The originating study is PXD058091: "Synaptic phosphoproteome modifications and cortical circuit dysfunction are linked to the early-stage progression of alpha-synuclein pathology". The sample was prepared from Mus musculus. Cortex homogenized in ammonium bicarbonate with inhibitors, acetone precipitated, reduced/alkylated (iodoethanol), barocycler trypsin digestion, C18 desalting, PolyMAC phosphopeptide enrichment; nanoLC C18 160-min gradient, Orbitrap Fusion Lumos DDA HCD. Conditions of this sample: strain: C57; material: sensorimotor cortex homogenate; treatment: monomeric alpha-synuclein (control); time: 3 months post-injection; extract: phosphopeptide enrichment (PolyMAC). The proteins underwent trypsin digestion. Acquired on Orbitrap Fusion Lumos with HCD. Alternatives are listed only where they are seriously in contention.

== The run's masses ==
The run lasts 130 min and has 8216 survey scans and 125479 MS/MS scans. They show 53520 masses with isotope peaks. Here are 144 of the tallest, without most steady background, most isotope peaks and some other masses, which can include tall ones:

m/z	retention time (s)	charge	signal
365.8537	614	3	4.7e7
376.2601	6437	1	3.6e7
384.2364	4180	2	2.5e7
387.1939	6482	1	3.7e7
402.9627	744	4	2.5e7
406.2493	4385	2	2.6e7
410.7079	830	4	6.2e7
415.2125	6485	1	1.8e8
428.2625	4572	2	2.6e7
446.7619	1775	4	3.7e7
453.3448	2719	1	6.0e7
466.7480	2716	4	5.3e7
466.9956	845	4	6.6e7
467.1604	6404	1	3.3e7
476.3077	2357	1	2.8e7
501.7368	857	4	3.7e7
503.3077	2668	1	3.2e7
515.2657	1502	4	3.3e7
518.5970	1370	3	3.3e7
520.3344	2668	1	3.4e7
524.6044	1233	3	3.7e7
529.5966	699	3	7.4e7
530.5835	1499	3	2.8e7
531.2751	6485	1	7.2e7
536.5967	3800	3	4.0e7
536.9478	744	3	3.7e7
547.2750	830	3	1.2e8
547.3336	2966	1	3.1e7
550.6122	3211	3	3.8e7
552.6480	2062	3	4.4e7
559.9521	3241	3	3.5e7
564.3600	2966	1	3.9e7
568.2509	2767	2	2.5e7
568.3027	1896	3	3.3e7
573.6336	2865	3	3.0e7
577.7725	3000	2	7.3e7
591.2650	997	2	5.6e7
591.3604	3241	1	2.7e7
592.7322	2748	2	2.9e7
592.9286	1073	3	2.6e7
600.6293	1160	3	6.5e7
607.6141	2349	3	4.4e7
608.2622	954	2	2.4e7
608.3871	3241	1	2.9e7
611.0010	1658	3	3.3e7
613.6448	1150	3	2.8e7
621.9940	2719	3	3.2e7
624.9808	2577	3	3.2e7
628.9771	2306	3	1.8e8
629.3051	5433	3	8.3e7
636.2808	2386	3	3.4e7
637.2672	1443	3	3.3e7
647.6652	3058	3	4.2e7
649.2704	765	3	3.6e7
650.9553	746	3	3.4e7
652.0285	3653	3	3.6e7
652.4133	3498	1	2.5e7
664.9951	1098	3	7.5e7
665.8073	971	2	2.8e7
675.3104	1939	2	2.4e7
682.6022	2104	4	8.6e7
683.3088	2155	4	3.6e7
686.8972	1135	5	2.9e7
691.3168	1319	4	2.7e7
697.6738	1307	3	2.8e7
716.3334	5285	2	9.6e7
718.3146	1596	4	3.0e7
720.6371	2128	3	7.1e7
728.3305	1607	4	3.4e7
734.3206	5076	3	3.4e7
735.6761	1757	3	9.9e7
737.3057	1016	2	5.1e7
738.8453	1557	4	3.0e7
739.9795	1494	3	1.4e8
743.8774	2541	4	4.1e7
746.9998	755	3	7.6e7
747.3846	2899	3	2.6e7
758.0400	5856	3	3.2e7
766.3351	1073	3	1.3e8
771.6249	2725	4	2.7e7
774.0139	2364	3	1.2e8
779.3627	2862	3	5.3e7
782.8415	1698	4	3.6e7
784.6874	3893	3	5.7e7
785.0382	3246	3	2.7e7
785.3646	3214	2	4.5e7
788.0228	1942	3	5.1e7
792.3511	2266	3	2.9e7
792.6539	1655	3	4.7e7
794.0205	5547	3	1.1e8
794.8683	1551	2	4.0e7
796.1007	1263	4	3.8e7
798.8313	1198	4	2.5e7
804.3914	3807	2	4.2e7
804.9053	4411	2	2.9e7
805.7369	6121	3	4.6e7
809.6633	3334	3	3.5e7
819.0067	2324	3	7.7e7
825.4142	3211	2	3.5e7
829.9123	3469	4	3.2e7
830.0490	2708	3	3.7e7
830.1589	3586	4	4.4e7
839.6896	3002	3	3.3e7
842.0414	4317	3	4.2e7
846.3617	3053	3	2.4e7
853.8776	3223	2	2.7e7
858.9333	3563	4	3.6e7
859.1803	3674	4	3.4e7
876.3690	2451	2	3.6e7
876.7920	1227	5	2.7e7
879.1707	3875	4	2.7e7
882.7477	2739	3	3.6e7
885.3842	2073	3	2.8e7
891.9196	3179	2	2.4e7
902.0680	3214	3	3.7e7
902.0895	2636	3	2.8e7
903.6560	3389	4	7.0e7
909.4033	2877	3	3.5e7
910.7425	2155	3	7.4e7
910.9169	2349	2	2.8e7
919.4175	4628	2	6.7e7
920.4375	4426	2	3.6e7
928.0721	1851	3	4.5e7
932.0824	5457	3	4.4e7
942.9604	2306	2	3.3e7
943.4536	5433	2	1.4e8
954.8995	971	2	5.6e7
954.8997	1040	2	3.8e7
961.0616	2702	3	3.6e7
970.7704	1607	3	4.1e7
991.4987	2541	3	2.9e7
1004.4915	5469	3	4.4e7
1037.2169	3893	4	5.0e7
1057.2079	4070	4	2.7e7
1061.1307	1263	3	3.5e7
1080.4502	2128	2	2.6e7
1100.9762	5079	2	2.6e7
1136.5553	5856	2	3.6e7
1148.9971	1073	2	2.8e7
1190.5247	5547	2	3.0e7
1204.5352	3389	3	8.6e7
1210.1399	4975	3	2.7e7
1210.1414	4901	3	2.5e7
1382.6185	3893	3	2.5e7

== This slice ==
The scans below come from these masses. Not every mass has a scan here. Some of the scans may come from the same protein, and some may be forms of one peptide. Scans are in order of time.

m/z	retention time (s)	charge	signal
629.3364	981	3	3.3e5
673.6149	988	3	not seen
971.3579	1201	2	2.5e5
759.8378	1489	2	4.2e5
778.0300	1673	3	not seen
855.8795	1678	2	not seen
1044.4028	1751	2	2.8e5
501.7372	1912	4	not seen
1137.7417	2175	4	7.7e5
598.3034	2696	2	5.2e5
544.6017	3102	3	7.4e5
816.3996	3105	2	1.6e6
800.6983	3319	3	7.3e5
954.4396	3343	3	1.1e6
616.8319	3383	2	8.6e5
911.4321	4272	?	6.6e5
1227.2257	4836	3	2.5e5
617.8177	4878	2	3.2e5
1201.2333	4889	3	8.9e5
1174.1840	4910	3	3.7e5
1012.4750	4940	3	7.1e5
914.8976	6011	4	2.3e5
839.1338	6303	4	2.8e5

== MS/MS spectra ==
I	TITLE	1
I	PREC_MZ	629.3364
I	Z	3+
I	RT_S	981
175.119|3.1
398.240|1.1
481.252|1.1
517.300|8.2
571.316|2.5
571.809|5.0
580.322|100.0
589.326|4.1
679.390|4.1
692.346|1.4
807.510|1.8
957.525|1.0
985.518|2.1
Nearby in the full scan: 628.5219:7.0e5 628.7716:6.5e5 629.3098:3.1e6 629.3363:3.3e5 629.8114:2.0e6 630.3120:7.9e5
Peak annotations:
398.240 y4
807.510 y8
Candidate peptides:
1. RTS[Phospho]PSKPSSAPALKPGPK (prob. 0.25)
2. RTSPSKPSS[Phospho]APALKPGPK (prob. 0.15)
3. RTSPSKPS[Phospho]SAPALKPGPK (prob. 0.10)
4. RTSPS[Phospho]KPSSAPALKPGPK (prob. 0.05)
5. another sequence or form (prob. 0.45)

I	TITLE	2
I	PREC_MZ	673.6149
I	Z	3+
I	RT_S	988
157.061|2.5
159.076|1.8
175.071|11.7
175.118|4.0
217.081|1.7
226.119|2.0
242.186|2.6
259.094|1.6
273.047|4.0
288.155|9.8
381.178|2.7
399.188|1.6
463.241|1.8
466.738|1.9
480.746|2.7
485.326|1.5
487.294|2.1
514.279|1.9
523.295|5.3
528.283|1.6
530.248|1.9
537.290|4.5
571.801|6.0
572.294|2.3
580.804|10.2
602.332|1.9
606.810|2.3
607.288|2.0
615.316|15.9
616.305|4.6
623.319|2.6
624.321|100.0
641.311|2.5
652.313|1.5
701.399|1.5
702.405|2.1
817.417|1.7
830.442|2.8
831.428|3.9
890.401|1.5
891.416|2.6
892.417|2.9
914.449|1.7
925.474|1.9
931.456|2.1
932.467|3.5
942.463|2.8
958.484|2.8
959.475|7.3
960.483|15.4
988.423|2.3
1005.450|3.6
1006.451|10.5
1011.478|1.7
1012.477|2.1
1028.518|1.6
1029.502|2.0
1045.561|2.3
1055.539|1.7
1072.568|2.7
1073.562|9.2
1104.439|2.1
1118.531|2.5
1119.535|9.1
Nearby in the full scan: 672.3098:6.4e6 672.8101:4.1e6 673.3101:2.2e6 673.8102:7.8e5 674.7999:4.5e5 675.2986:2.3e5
Peak annotations:
175.118 y1
487.294 y4
602.332 y5
817.417 y7
890.401 y16^2
931.456 y8
932.467 y8+i
Candidate peptides:
1. S[Phospho]ASSDTSEELNSQDSPKR with an M+1 precursor (prob. 0.25)
2. SASS[Phospho]DTSEELNSQDSPKR with an M+1 precursor (prob. 0.20)
3. SAS[Phospho]SDTSEELNSQDSPKR with an M+1 precursor (prob. 0.15)
4. SASSDT[Phospho]SEELNSQDSPKR with an M+1 precursor (prob. 0.05)
5. another sequence or form (prob. 0.35)

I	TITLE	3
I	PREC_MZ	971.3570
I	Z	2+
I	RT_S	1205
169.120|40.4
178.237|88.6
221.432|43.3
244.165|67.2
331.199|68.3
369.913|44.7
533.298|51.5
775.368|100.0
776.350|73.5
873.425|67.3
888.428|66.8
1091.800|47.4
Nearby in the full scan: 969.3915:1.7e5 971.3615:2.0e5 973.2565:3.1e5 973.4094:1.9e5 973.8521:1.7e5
Peak annotations:
244.165 y2
331.199 y3
775.368 y7
888.428 y8
Candidate peptides:
1. SASS[Phospho]DTS[Phospho]EELNSQDSPK (prob. 0.10)
2. SASSDT[Phospho]S[Phospho]EELNSQDSPK (prob. 0.10)
3. S[Phospho]ASS[Phospho]DTSEELNSQDSPK (prob. 0.10)
4. S[Phospho]AS[Phospho]SDTSEELNSQDSPK (prob. 0.10)
5. another sequence or form (prob. 0.60)

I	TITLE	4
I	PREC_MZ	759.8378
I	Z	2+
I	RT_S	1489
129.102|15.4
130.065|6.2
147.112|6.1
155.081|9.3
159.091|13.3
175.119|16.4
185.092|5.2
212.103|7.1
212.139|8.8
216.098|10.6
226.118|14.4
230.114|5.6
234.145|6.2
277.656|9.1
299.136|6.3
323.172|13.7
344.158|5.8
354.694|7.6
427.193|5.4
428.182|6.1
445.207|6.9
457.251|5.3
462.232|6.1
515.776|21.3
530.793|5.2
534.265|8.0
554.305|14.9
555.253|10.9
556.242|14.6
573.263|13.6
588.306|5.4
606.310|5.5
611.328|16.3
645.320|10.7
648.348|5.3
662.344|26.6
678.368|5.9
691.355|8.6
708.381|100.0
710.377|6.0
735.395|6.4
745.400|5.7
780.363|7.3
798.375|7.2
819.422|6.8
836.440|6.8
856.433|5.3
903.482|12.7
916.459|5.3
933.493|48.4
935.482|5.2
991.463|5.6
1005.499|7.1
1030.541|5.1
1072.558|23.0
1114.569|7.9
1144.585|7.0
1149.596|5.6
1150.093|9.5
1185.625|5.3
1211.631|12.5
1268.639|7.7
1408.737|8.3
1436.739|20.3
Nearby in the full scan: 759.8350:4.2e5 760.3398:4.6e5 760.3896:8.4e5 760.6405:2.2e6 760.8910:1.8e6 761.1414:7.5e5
Peak annotations:
129.102 y1-H2O
147.112 y1
155.081 b2
212.103 b3
234.145 y2
534.265 y9-H3PO4^2
Candidate peptides:
1. GPGAAS[Phospho]EHQQEISK (prob. 0.35)
2. GPGAASEHQQEIS[Phospho]K (prob. 0.15)
3. another sequence or form (prob. 0.50)
Another precursor seems to contribute: QTSQQPAGPPAQQRPPPQGGPPQPGPGPQR (4+, m/z 760.39): y1 175.119, b2 230.114, b4 445.207, y4 457.251, y5 554.305, b5 573.263, y6 611.328, y7 708.381, b8 798.375, y8 836.440, y9 933.493, y10 1030.541, y12 1144.585

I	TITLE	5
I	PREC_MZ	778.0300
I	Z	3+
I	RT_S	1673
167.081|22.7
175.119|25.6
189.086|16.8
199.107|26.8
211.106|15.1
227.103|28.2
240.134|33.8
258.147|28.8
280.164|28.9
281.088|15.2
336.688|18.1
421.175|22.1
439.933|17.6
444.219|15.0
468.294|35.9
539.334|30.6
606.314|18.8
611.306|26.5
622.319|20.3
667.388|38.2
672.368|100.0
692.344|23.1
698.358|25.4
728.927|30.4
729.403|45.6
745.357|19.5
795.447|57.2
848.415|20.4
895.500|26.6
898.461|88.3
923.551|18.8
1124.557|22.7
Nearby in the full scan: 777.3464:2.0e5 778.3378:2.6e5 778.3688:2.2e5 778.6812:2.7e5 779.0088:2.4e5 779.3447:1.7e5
Peak annotations:
189.086 b2
258.147 y2-NH3
336.688 y7^2
611.306 y12^2
672.368 y7
745.357 precursor-H3PO4^3
898.461 y9
1124.557 y11
Candidate peptides:
1. TSNSVEKTPS[Phospho]PPEPEPAGTAQK (prob. 0.25)
2. TSNSVEKT[Phospho]PSPPEPEPAGTAQK (prob. 0.20)
3. TSNS[Phospho]VEKTPSPPEPEPAGTAQK (prob. 0.10)
4. another sequence or form (prob. 0.45)

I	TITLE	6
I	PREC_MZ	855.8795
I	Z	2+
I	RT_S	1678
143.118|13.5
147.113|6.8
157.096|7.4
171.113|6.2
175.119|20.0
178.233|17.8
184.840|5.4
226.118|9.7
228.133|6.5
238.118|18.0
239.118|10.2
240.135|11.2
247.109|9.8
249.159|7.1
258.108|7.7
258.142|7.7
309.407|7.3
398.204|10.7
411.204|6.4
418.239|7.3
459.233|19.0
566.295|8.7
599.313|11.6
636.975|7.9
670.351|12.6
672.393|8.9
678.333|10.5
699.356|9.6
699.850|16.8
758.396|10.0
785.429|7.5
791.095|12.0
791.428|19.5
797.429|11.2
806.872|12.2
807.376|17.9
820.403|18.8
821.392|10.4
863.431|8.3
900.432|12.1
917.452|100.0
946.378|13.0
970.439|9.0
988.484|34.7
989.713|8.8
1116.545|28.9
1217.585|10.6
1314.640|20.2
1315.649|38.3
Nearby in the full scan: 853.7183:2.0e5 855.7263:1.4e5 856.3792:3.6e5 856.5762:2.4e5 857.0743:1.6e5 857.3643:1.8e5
Peak annotations:
175.119 y1
226.118 int. PAG
240.135 int. AAP
398.204 int. PTGAA
459.233 y9^2
699.356 y15-H3PO4^2
820.403 y8
900.432 y9-NH3
917.452 y9
988.484 y10
1116.545 y12
1217.585 y13
1314.640 y14
Candidate peptides:
1. NTT[Phospho]PTGAAPPAGMTSTR (prob. 0.80)
2. NT[Phospho]TPTGAAPPAGMTSTR (prob. 0.20)

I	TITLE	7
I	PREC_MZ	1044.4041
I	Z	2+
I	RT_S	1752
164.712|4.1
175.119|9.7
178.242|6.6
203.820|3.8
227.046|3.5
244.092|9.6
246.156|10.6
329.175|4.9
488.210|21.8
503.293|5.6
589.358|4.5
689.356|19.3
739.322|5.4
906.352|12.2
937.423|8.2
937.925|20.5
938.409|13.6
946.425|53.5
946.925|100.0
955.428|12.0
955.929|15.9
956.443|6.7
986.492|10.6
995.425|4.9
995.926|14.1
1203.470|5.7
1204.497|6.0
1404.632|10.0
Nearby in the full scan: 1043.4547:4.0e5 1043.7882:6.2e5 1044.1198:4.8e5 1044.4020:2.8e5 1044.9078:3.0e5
Peak annotations:
175.119 y1
246.156 y2
488.210 b4
503.293 y4
689.356 y6
906.352 b8-H3PO4
986.492 y9-H3PO4
Candidate peptides:
1. RDTDAYS[Phospho]DLS[Phospho]DGEKEAR (prob. 0.90)

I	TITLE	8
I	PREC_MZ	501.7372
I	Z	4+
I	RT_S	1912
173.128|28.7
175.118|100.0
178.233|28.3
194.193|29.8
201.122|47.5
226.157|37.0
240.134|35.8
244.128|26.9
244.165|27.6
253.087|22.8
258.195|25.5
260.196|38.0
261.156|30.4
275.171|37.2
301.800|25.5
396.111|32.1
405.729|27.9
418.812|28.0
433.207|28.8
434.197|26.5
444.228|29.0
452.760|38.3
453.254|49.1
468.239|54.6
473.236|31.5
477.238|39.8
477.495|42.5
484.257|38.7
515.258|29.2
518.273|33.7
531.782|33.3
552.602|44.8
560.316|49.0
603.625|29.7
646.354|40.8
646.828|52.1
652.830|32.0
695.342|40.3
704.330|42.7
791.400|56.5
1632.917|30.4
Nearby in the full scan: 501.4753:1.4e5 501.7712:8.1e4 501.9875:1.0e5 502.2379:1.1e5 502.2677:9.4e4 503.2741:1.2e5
Peak annotations: no ion series assigned
Candidate peptides: no peptide assigned

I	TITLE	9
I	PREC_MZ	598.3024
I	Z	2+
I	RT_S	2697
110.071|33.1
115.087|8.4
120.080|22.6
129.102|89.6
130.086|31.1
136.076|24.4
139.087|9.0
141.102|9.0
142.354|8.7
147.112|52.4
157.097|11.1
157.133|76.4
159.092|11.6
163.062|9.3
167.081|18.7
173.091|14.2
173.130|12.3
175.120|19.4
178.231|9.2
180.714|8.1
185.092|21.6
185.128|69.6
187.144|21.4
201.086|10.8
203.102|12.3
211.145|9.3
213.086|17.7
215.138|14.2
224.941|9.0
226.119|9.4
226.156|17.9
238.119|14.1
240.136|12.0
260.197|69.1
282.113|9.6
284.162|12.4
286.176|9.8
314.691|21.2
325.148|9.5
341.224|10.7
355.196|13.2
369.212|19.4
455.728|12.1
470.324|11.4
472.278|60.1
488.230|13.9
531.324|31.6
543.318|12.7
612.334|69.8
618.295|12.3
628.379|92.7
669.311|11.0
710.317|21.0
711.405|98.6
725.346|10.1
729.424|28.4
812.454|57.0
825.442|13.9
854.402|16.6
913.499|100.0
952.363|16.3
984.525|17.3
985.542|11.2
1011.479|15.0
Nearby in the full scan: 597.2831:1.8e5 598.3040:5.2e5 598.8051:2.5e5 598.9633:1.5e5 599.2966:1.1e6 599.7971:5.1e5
Peak annotations:
129.102 y1-H2O
130.086 y1-NH3
147.112 y1
157.133 a2
173.091 int. AT
185.092 int. PD-CO
185.128 b2
203.102 int. TT
213.086 int. PD
260.197 y2
286.176 b3
369.212 b4-H2O
472.278 y4
543.318 y5
612.334 y6-H3PO4
710.317 y6
711.405 y7-H3PO4
812.454 y8-H3PO4
913.499 y9-H3PO4
984.525 y10-H3PO4
1011.479 y9
Candidate peptides:
1. LATTVS[Phospho]APDLK (prob. 0.99)

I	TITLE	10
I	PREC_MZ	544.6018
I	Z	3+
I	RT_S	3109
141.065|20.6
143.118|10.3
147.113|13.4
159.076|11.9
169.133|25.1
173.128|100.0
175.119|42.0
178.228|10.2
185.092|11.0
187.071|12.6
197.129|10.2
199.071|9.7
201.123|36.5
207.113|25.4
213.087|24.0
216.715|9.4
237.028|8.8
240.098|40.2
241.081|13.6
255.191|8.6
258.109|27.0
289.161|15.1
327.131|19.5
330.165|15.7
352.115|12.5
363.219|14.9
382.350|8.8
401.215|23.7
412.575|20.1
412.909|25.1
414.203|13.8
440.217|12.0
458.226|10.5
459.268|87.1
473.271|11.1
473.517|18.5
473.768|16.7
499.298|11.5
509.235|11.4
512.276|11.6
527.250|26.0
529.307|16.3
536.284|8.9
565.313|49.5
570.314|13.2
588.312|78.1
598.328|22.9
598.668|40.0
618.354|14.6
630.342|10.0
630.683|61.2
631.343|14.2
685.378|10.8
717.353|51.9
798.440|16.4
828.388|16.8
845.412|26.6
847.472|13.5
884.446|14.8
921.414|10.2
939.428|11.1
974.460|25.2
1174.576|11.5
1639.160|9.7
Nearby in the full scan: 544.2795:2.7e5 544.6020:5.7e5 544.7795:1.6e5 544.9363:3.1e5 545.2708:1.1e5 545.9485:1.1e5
Peak annotations:
159.076 int. EG-CO
173.128 a2
175.119 y1
187.071 int. EG
201.123 b2
240.098 int. EQ-H2O
258.109 int. EQ
289.161 y2
330.165 b3
414.203 y7-H2O^2
440.217 b4-H2O
458.226 b4
459.268 y4
527.250 b5-H2O
588.312 y5
717.353 y6
828.388 y7-NH3
845.412 y7
974.460 y8
1174.576 y10
Candidate peptides:
1. SIEQSIEQEEGLNR (prob. 0.99)

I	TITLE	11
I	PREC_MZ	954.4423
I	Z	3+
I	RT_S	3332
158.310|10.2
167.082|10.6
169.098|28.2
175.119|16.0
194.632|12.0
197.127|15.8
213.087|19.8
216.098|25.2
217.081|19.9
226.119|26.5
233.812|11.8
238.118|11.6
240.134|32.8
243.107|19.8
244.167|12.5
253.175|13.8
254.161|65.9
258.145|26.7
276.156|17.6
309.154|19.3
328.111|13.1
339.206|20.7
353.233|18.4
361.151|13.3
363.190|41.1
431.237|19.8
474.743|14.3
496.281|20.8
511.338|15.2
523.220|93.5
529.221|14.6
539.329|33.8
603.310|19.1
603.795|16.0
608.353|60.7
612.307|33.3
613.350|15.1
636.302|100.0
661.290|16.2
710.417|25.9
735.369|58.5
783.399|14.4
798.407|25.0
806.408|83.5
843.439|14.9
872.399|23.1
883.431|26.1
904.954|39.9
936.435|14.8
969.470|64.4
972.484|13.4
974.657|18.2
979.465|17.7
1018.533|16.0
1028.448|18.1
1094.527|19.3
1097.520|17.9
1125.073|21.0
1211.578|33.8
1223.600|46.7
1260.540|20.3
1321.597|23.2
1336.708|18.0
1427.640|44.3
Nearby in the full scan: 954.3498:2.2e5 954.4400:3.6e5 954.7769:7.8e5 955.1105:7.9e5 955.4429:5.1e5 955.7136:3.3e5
Peak annotations:
197.127 int. PV
216.098 int. SQ
217.081 int. SE
243.107 int. NQ
254.161 b2
258.145 y2-H2O
276.156 y2
353.233 b3
361.151 int. IC[Carbamidomethyl]S
363.190 y3
511.338 a5
523.220 y4
539.329 b5
608.353 b6-H3PO4
612.307 b12-H3PO4^2
636.302 y5
661.290 b12^2
735.369 y6
806.408 y7
872.399 b8-H2O
969.470 y8
979.465 b18-H3PO4^2
1028.448 b18^2
1097.520 y9
1211.578 y10
1223.600 b12-H3PO4
1321.597 b12
1336.708 b13-H3PO4
1427.640 y12
Candidate peptides:
1. RPVSVS[Phospho]PSSSQEISENQYAVIC[Carbamidomethyl]SEK (prob. 0.95)

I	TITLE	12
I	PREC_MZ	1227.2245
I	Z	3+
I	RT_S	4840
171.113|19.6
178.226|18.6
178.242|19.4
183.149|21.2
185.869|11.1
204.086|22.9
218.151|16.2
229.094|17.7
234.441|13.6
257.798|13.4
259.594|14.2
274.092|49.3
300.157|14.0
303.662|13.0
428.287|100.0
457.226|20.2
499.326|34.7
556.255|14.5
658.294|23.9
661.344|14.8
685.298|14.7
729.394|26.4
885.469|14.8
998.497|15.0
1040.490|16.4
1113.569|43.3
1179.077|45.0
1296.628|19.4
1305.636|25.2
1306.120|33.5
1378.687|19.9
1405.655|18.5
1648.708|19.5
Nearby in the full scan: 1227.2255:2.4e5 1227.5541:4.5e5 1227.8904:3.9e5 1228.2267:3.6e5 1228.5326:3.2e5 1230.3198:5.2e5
Peak annotations:
171.113 b2
218.151 y2
300.157 b3
428.287 y4
499.326 y5
Candidate peptides:
1. VAEFNNVT[Phospho]PLSEEEVTSVKDMS[Phospho]PSAETEAPLAK (prob. 0.30)
2. VAEFNNVTPLSEEEVTS[Phospho]VKDMS[Phospho]PSAETEAPLAK (prob. 0.05)
3. VAEFNNVTPLS[Phospho]EEEVTSVKDMS[Phospho]PSAETEAPLAK (prob. 0.05)
4. another sequence or form (prob. 0.60)

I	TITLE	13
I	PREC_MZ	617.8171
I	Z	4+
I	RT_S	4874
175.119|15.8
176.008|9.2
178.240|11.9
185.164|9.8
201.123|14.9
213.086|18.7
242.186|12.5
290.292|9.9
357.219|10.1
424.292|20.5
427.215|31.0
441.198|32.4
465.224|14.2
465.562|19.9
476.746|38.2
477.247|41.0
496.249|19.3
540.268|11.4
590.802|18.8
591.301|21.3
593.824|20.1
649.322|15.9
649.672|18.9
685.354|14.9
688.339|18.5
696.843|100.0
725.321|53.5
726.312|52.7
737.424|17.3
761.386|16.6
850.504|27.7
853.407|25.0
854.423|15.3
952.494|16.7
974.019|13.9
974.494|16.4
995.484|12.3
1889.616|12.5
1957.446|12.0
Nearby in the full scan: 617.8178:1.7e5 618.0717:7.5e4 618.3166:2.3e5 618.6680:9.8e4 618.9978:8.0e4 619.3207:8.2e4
Peak annotations:
175.119 y1
213.086 int. PD
242.186 b2
424.292 b4-H3PO4
427.215 y7^2
441.198 int. PDLD
476.746 y8^2
477.247 y8^2+i
496.249 y4
540.268 int. PDLDV
590.802 y10^2
591.301 y10^2+i
649.672 y17^3
688.339 y12-NH3^2
696.843 y12^2
725.321 y6
737.424 b7-H3PO4
850.504 b8-H3PO4
853.407 y7
952.494 y8
Candidate peptides:
1. KLS[Phospho]LPTDLKPDLDVKDNSFSR (prob. 0.90)
2. KLSLPT[Phospho]DLKPDLDVKDNSFSR (prob. 0.10)

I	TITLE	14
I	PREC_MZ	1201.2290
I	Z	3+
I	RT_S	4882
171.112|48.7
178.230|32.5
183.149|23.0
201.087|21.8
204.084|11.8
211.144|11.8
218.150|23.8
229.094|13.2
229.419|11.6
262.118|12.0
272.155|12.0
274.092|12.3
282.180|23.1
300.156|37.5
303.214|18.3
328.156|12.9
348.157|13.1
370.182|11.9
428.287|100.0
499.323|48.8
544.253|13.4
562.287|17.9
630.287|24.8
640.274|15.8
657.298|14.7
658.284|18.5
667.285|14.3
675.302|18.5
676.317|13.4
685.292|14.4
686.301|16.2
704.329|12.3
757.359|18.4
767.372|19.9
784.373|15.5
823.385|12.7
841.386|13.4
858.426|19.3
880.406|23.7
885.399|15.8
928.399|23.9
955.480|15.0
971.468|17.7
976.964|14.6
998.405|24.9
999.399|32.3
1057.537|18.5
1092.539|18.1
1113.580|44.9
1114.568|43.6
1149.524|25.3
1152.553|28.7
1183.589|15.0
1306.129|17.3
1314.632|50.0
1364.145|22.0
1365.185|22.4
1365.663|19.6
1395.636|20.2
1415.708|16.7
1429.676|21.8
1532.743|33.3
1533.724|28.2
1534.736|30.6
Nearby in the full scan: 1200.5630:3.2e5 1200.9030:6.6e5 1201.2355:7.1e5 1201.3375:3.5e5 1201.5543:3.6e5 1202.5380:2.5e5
Peak annotations:
171.112 b2
218.150 y2
282.180 int. APL
300.156 b3
348.157 int. AEF
428.287 y4
499.323 y5
657.298 b6-H2O
658.284 b6-NH3
757.359 b7-NH3
1113.580 y11
Candidate peptides:
1. VAEFNNVTPLSEEEVTSVKDMS[Phospho]PSAETEAPLAK with an M+2 precursor (prob. 0.40)
2. VAEFNNVT[Phospho]PLSEEEVTSVKDMSPSAETEAPLAK with an M+2 precursor (prob. 0.10)
3. another sequence or form (prob. 0.50)

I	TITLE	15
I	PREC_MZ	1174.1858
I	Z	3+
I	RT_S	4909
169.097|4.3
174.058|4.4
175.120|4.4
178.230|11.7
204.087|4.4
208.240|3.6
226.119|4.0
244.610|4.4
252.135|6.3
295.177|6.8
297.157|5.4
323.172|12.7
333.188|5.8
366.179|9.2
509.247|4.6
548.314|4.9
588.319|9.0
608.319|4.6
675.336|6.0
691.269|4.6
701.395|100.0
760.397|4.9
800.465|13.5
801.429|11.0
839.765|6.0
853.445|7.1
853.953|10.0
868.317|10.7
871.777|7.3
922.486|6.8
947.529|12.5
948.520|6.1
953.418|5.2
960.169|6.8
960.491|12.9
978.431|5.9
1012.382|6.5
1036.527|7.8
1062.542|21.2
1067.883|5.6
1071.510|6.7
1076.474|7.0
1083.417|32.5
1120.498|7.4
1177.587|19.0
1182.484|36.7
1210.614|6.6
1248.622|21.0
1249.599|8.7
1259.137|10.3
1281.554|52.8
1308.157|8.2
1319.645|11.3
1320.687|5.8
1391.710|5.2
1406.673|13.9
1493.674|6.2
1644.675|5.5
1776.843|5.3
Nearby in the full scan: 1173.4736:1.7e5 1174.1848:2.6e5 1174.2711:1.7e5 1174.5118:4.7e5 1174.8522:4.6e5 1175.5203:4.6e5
Peak annotations:
169.097 int. PA
174.058 b1
175.120 y1
297.157 int. PAQ
333.188 y3
701.395 y7
800.465 y8
868.317 b8
947.529 y9
1012.382 b10
1071.510 y22-H3PO4^2
1083.417 b11
1120.498 y22^2
1177.587 y11
1182.484 b12
1248.622 y12
1281.554 b13
1319.645 y13
1776.843 y18
Candidate peptides:
1. [Acetyl]-MNADAEGHSGAVVPAQS[Phospho]PEGSSAADDFVPSALGTR (prob. 0.95)

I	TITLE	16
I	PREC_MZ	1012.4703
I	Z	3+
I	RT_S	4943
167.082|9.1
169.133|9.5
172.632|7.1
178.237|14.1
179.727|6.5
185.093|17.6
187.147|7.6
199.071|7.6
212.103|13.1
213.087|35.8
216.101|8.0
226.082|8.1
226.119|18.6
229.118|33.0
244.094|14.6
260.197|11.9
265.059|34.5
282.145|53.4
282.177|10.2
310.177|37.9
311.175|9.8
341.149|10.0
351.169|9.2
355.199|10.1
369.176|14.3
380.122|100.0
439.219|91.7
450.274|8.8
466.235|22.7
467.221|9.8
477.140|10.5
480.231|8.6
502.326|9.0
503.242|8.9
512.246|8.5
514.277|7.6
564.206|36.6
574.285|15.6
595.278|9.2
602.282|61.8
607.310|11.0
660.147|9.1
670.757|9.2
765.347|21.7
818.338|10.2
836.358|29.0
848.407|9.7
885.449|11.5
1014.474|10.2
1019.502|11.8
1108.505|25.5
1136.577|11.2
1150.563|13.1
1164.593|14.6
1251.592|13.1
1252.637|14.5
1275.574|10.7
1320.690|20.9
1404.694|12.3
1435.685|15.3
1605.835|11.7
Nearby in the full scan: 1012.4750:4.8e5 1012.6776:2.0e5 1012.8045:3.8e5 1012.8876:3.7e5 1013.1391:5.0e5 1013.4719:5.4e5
Peak annotations:
185.093 y2-H3PO4
226.119 int. PGA
229.118 int. VE
265.059 y2-H2O
282.145 y3-H3PO4
310.177 b3
355.199 int. GISP
369.176 y4-H3PO4
380.122 y3
439.219 b4
466.235 y5-H3PO4
564.206 y5
574.285 a5
602.282 b5
765.347 b6
1108.505 b10
1404.694 y14-H3PO4
Candidate peptides:
1. [Gln->pyro-Glu]-QVVEYYASQGISPGAPRPSTPAMTPSPS[Phospho]P (prob. 0.90)

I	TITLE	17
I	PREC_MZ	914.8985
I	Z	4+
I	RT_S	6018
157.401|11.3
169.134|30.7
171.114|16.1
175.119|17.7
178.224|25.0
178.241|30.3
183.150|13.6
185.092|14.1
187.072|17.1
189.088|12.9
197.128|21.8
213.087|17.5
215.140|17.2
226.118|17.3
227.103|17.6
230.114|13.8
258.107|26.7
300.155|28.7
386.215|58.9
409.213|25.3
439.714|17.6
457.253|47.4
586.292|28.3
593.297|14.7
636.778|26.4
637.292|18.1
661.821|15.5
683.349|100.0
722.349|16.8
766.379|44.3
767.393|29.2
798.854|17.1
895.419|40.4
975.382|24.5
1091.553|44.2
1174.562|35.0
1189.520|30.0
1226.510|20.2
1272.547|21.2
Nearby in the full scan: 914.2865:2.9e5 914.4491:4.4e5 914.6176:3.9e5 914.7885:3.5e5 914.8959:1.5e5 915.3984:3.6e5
Peak annotations:
171.114 int. LG
175.119 y1
187.072 int. GE
197.128 b2-H2O
215.140 b2
227.103 int. PE
230.114 int. QE-CO
258.107 int. QE
300.155 int. LGE
386.215 y3
457.253 y4
586.292 y5
593.297 b5
636.778 y11-H3PO4^2
683.349 y6
722.349 b6
766.379 y7-H3PO4
895.419 y8-H3PO4
975.382 y8-H2O
1091.553 y10-H3PO4
1189.520 y10
1226.510 b10
1272.547 y11-H3PO4
Candidate peptides:
1. LTYSQETC[Carbamidomethyl]ENLQEMLGELFT[Phospho]PVET[Phospho]PEAPNR (prob. 0.90)

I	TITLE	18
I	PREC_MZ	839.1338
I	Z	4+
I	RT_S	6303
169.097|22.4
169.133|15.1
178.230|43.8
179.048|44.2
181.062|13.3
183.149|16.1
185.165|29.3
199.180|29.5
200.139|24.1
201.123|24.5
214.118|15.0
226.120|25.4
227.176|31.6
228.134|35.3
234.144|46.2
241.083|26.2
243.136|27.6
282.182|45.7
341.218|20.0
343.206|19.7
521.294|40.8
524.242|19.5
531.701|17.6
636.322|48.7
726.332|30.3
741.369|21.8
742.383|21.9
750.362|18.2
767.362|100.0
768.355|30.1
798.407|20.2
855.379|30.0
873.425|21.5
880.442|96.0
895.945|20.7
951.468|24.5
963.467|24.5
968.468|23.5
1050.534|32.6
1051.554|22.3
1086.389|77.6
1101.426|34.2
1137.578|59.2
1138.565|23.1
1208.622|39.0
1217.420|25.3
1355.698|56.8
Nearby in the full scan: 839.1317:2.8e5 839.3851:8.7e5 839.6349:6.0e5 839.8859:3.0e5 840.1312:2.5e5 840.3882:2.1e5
Peak annotations:
169.097 int. PA
199.180 int. II-CO
201.123 int. SI
227.176 int. II
234.144 y2
243.136 int. EL
282.182 int. PAI
521.294 y5
636.322 y6
767.362 y7
880.442 y8
895.945 y18-NH3^2
1050.534 y10
1086.389 b9
1137.578 y11
1208.622 y12
1217.420 b10
1355.698 y13
Candidate peptides:
1. TTTS[Phospho]EELEDMLESGNPAIFASGIIMDSSISK (prob. 0.35)
2. TT[Phospho]TSEELEDMLESGNPAIFASGIIMDSSISK (prob. 0.20)
3. T[Phospho]TTSEELEDMLESGNPAIFASGIIMDSSISK (prob. 0.15)
4. TTT[Phospho]SEELEDMLESGNPAIFASGIIMDSSISK (prob. 0.15)

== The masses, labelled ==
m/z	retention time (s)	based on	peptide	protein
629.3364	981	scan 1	RTS[Phospho]PSKPSSAPALKPGPK (only a guess)	Map4, if the peptide is right
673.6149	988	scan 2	S[Phospho]ASSDTSEELNSQDSPKR with an M+1 precursor (only a guess)	Nherf1, if the peptide is right
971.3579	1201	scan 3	SASS[Phospho]DTS[Phospho]EELNSQDSPK (only a guess)	Nherf1, if the peptide is right
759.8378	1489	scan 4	GPGAAS[Phospho]EHQQEISK (only a guess)	Cdc42bpb, if the peptide is right
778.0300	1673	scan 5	TSNSVEKTPS[Phospho]PPEPEPAGTAQK (only a guess)	Bcas1, if the peptide is right
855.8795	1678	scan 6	NTT[Phospho]PTGAAPPAGMTSTR (site uncertain)	Map4
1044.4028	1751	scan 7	RDTDAYS[Phospho]DLS[Phospho]DGEKEAR	Fam131b
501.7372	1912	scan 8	unlabelled	-
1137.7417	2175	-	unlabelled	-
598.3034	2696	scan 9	LATTVS[Phospho]APDLK	Map4
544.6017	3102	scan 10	SIEQSIEQEEGLNR	Stx1a
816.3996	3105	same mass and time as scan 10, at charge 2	SIEQSIEQEEGLNR	Stx1a
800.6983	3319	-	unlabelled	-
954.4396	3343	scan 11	RPVSVS[Phospho]PSSSQEISENQYAVIC[Carbamidomethyl]SEK	Stxbp5
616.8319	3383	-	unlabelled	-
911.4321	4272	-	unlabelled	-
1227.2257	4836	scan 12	VAEFNNVT[Phospho]PLSEEEVTSVKDMS[Phospho]PSAETEAPLAK (only a guess)	Map4, if the peptide is right
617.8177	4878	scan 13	KLS[Phospho]LPTDLKPDLDVKDNSFSR (site uncertain)	Stxbp5
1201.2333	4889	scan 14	VAEFNNVTPLSEEEVTSVKDMS[Phospho]PSAETEAPLAK with an M+2 precursor (only a guess)	Map4, if the peptide is right
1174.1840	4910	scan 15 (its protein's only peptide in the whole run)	[Acetyl]-MNADAEGHSGAVVPAQS[Phospho]PEGSSAADDFVPSALGTR	Eef1akmt2 (rests on one peptide)
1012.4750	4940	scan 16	[Gln->pyro-Glu]-QVVEYYASQGISPGAPRPSTPAMTPSPS[Phospho]P	Cpne6
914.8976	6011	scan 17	LTYSQETC[Carbamidomethyl]ENLQEMLGELFT[Phospho]PVET[Phospho]PEAPNR	Stxbp5
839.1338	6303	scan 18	TTTS[Phospho]EELEDMLESGNPAIFASGIIMDSSISK (site uncertain)	Stx1a

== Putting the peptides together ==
- Scans 6 and 9: 2 peptides of Microtubule-associated protein 4 (Map4, P27546). These scans cover residues 845-861 and 896-906 of its 1125 residues. Scans 1, 12 and 14 may belong here too.
- Scans 10 and 18: 2 peptides of Syntaxin-1A (Stx1a, O35526). These scans cover residues 95-108 and 159-189 of its 288 residues.
- Scans 11, 13 and 17: 3 peptides of Syntaxin-binding protein 5 (Stxbp5, Q8K400). These scans cover residues 758-778, 898-922 and 1017-1046 of its 1152 residues.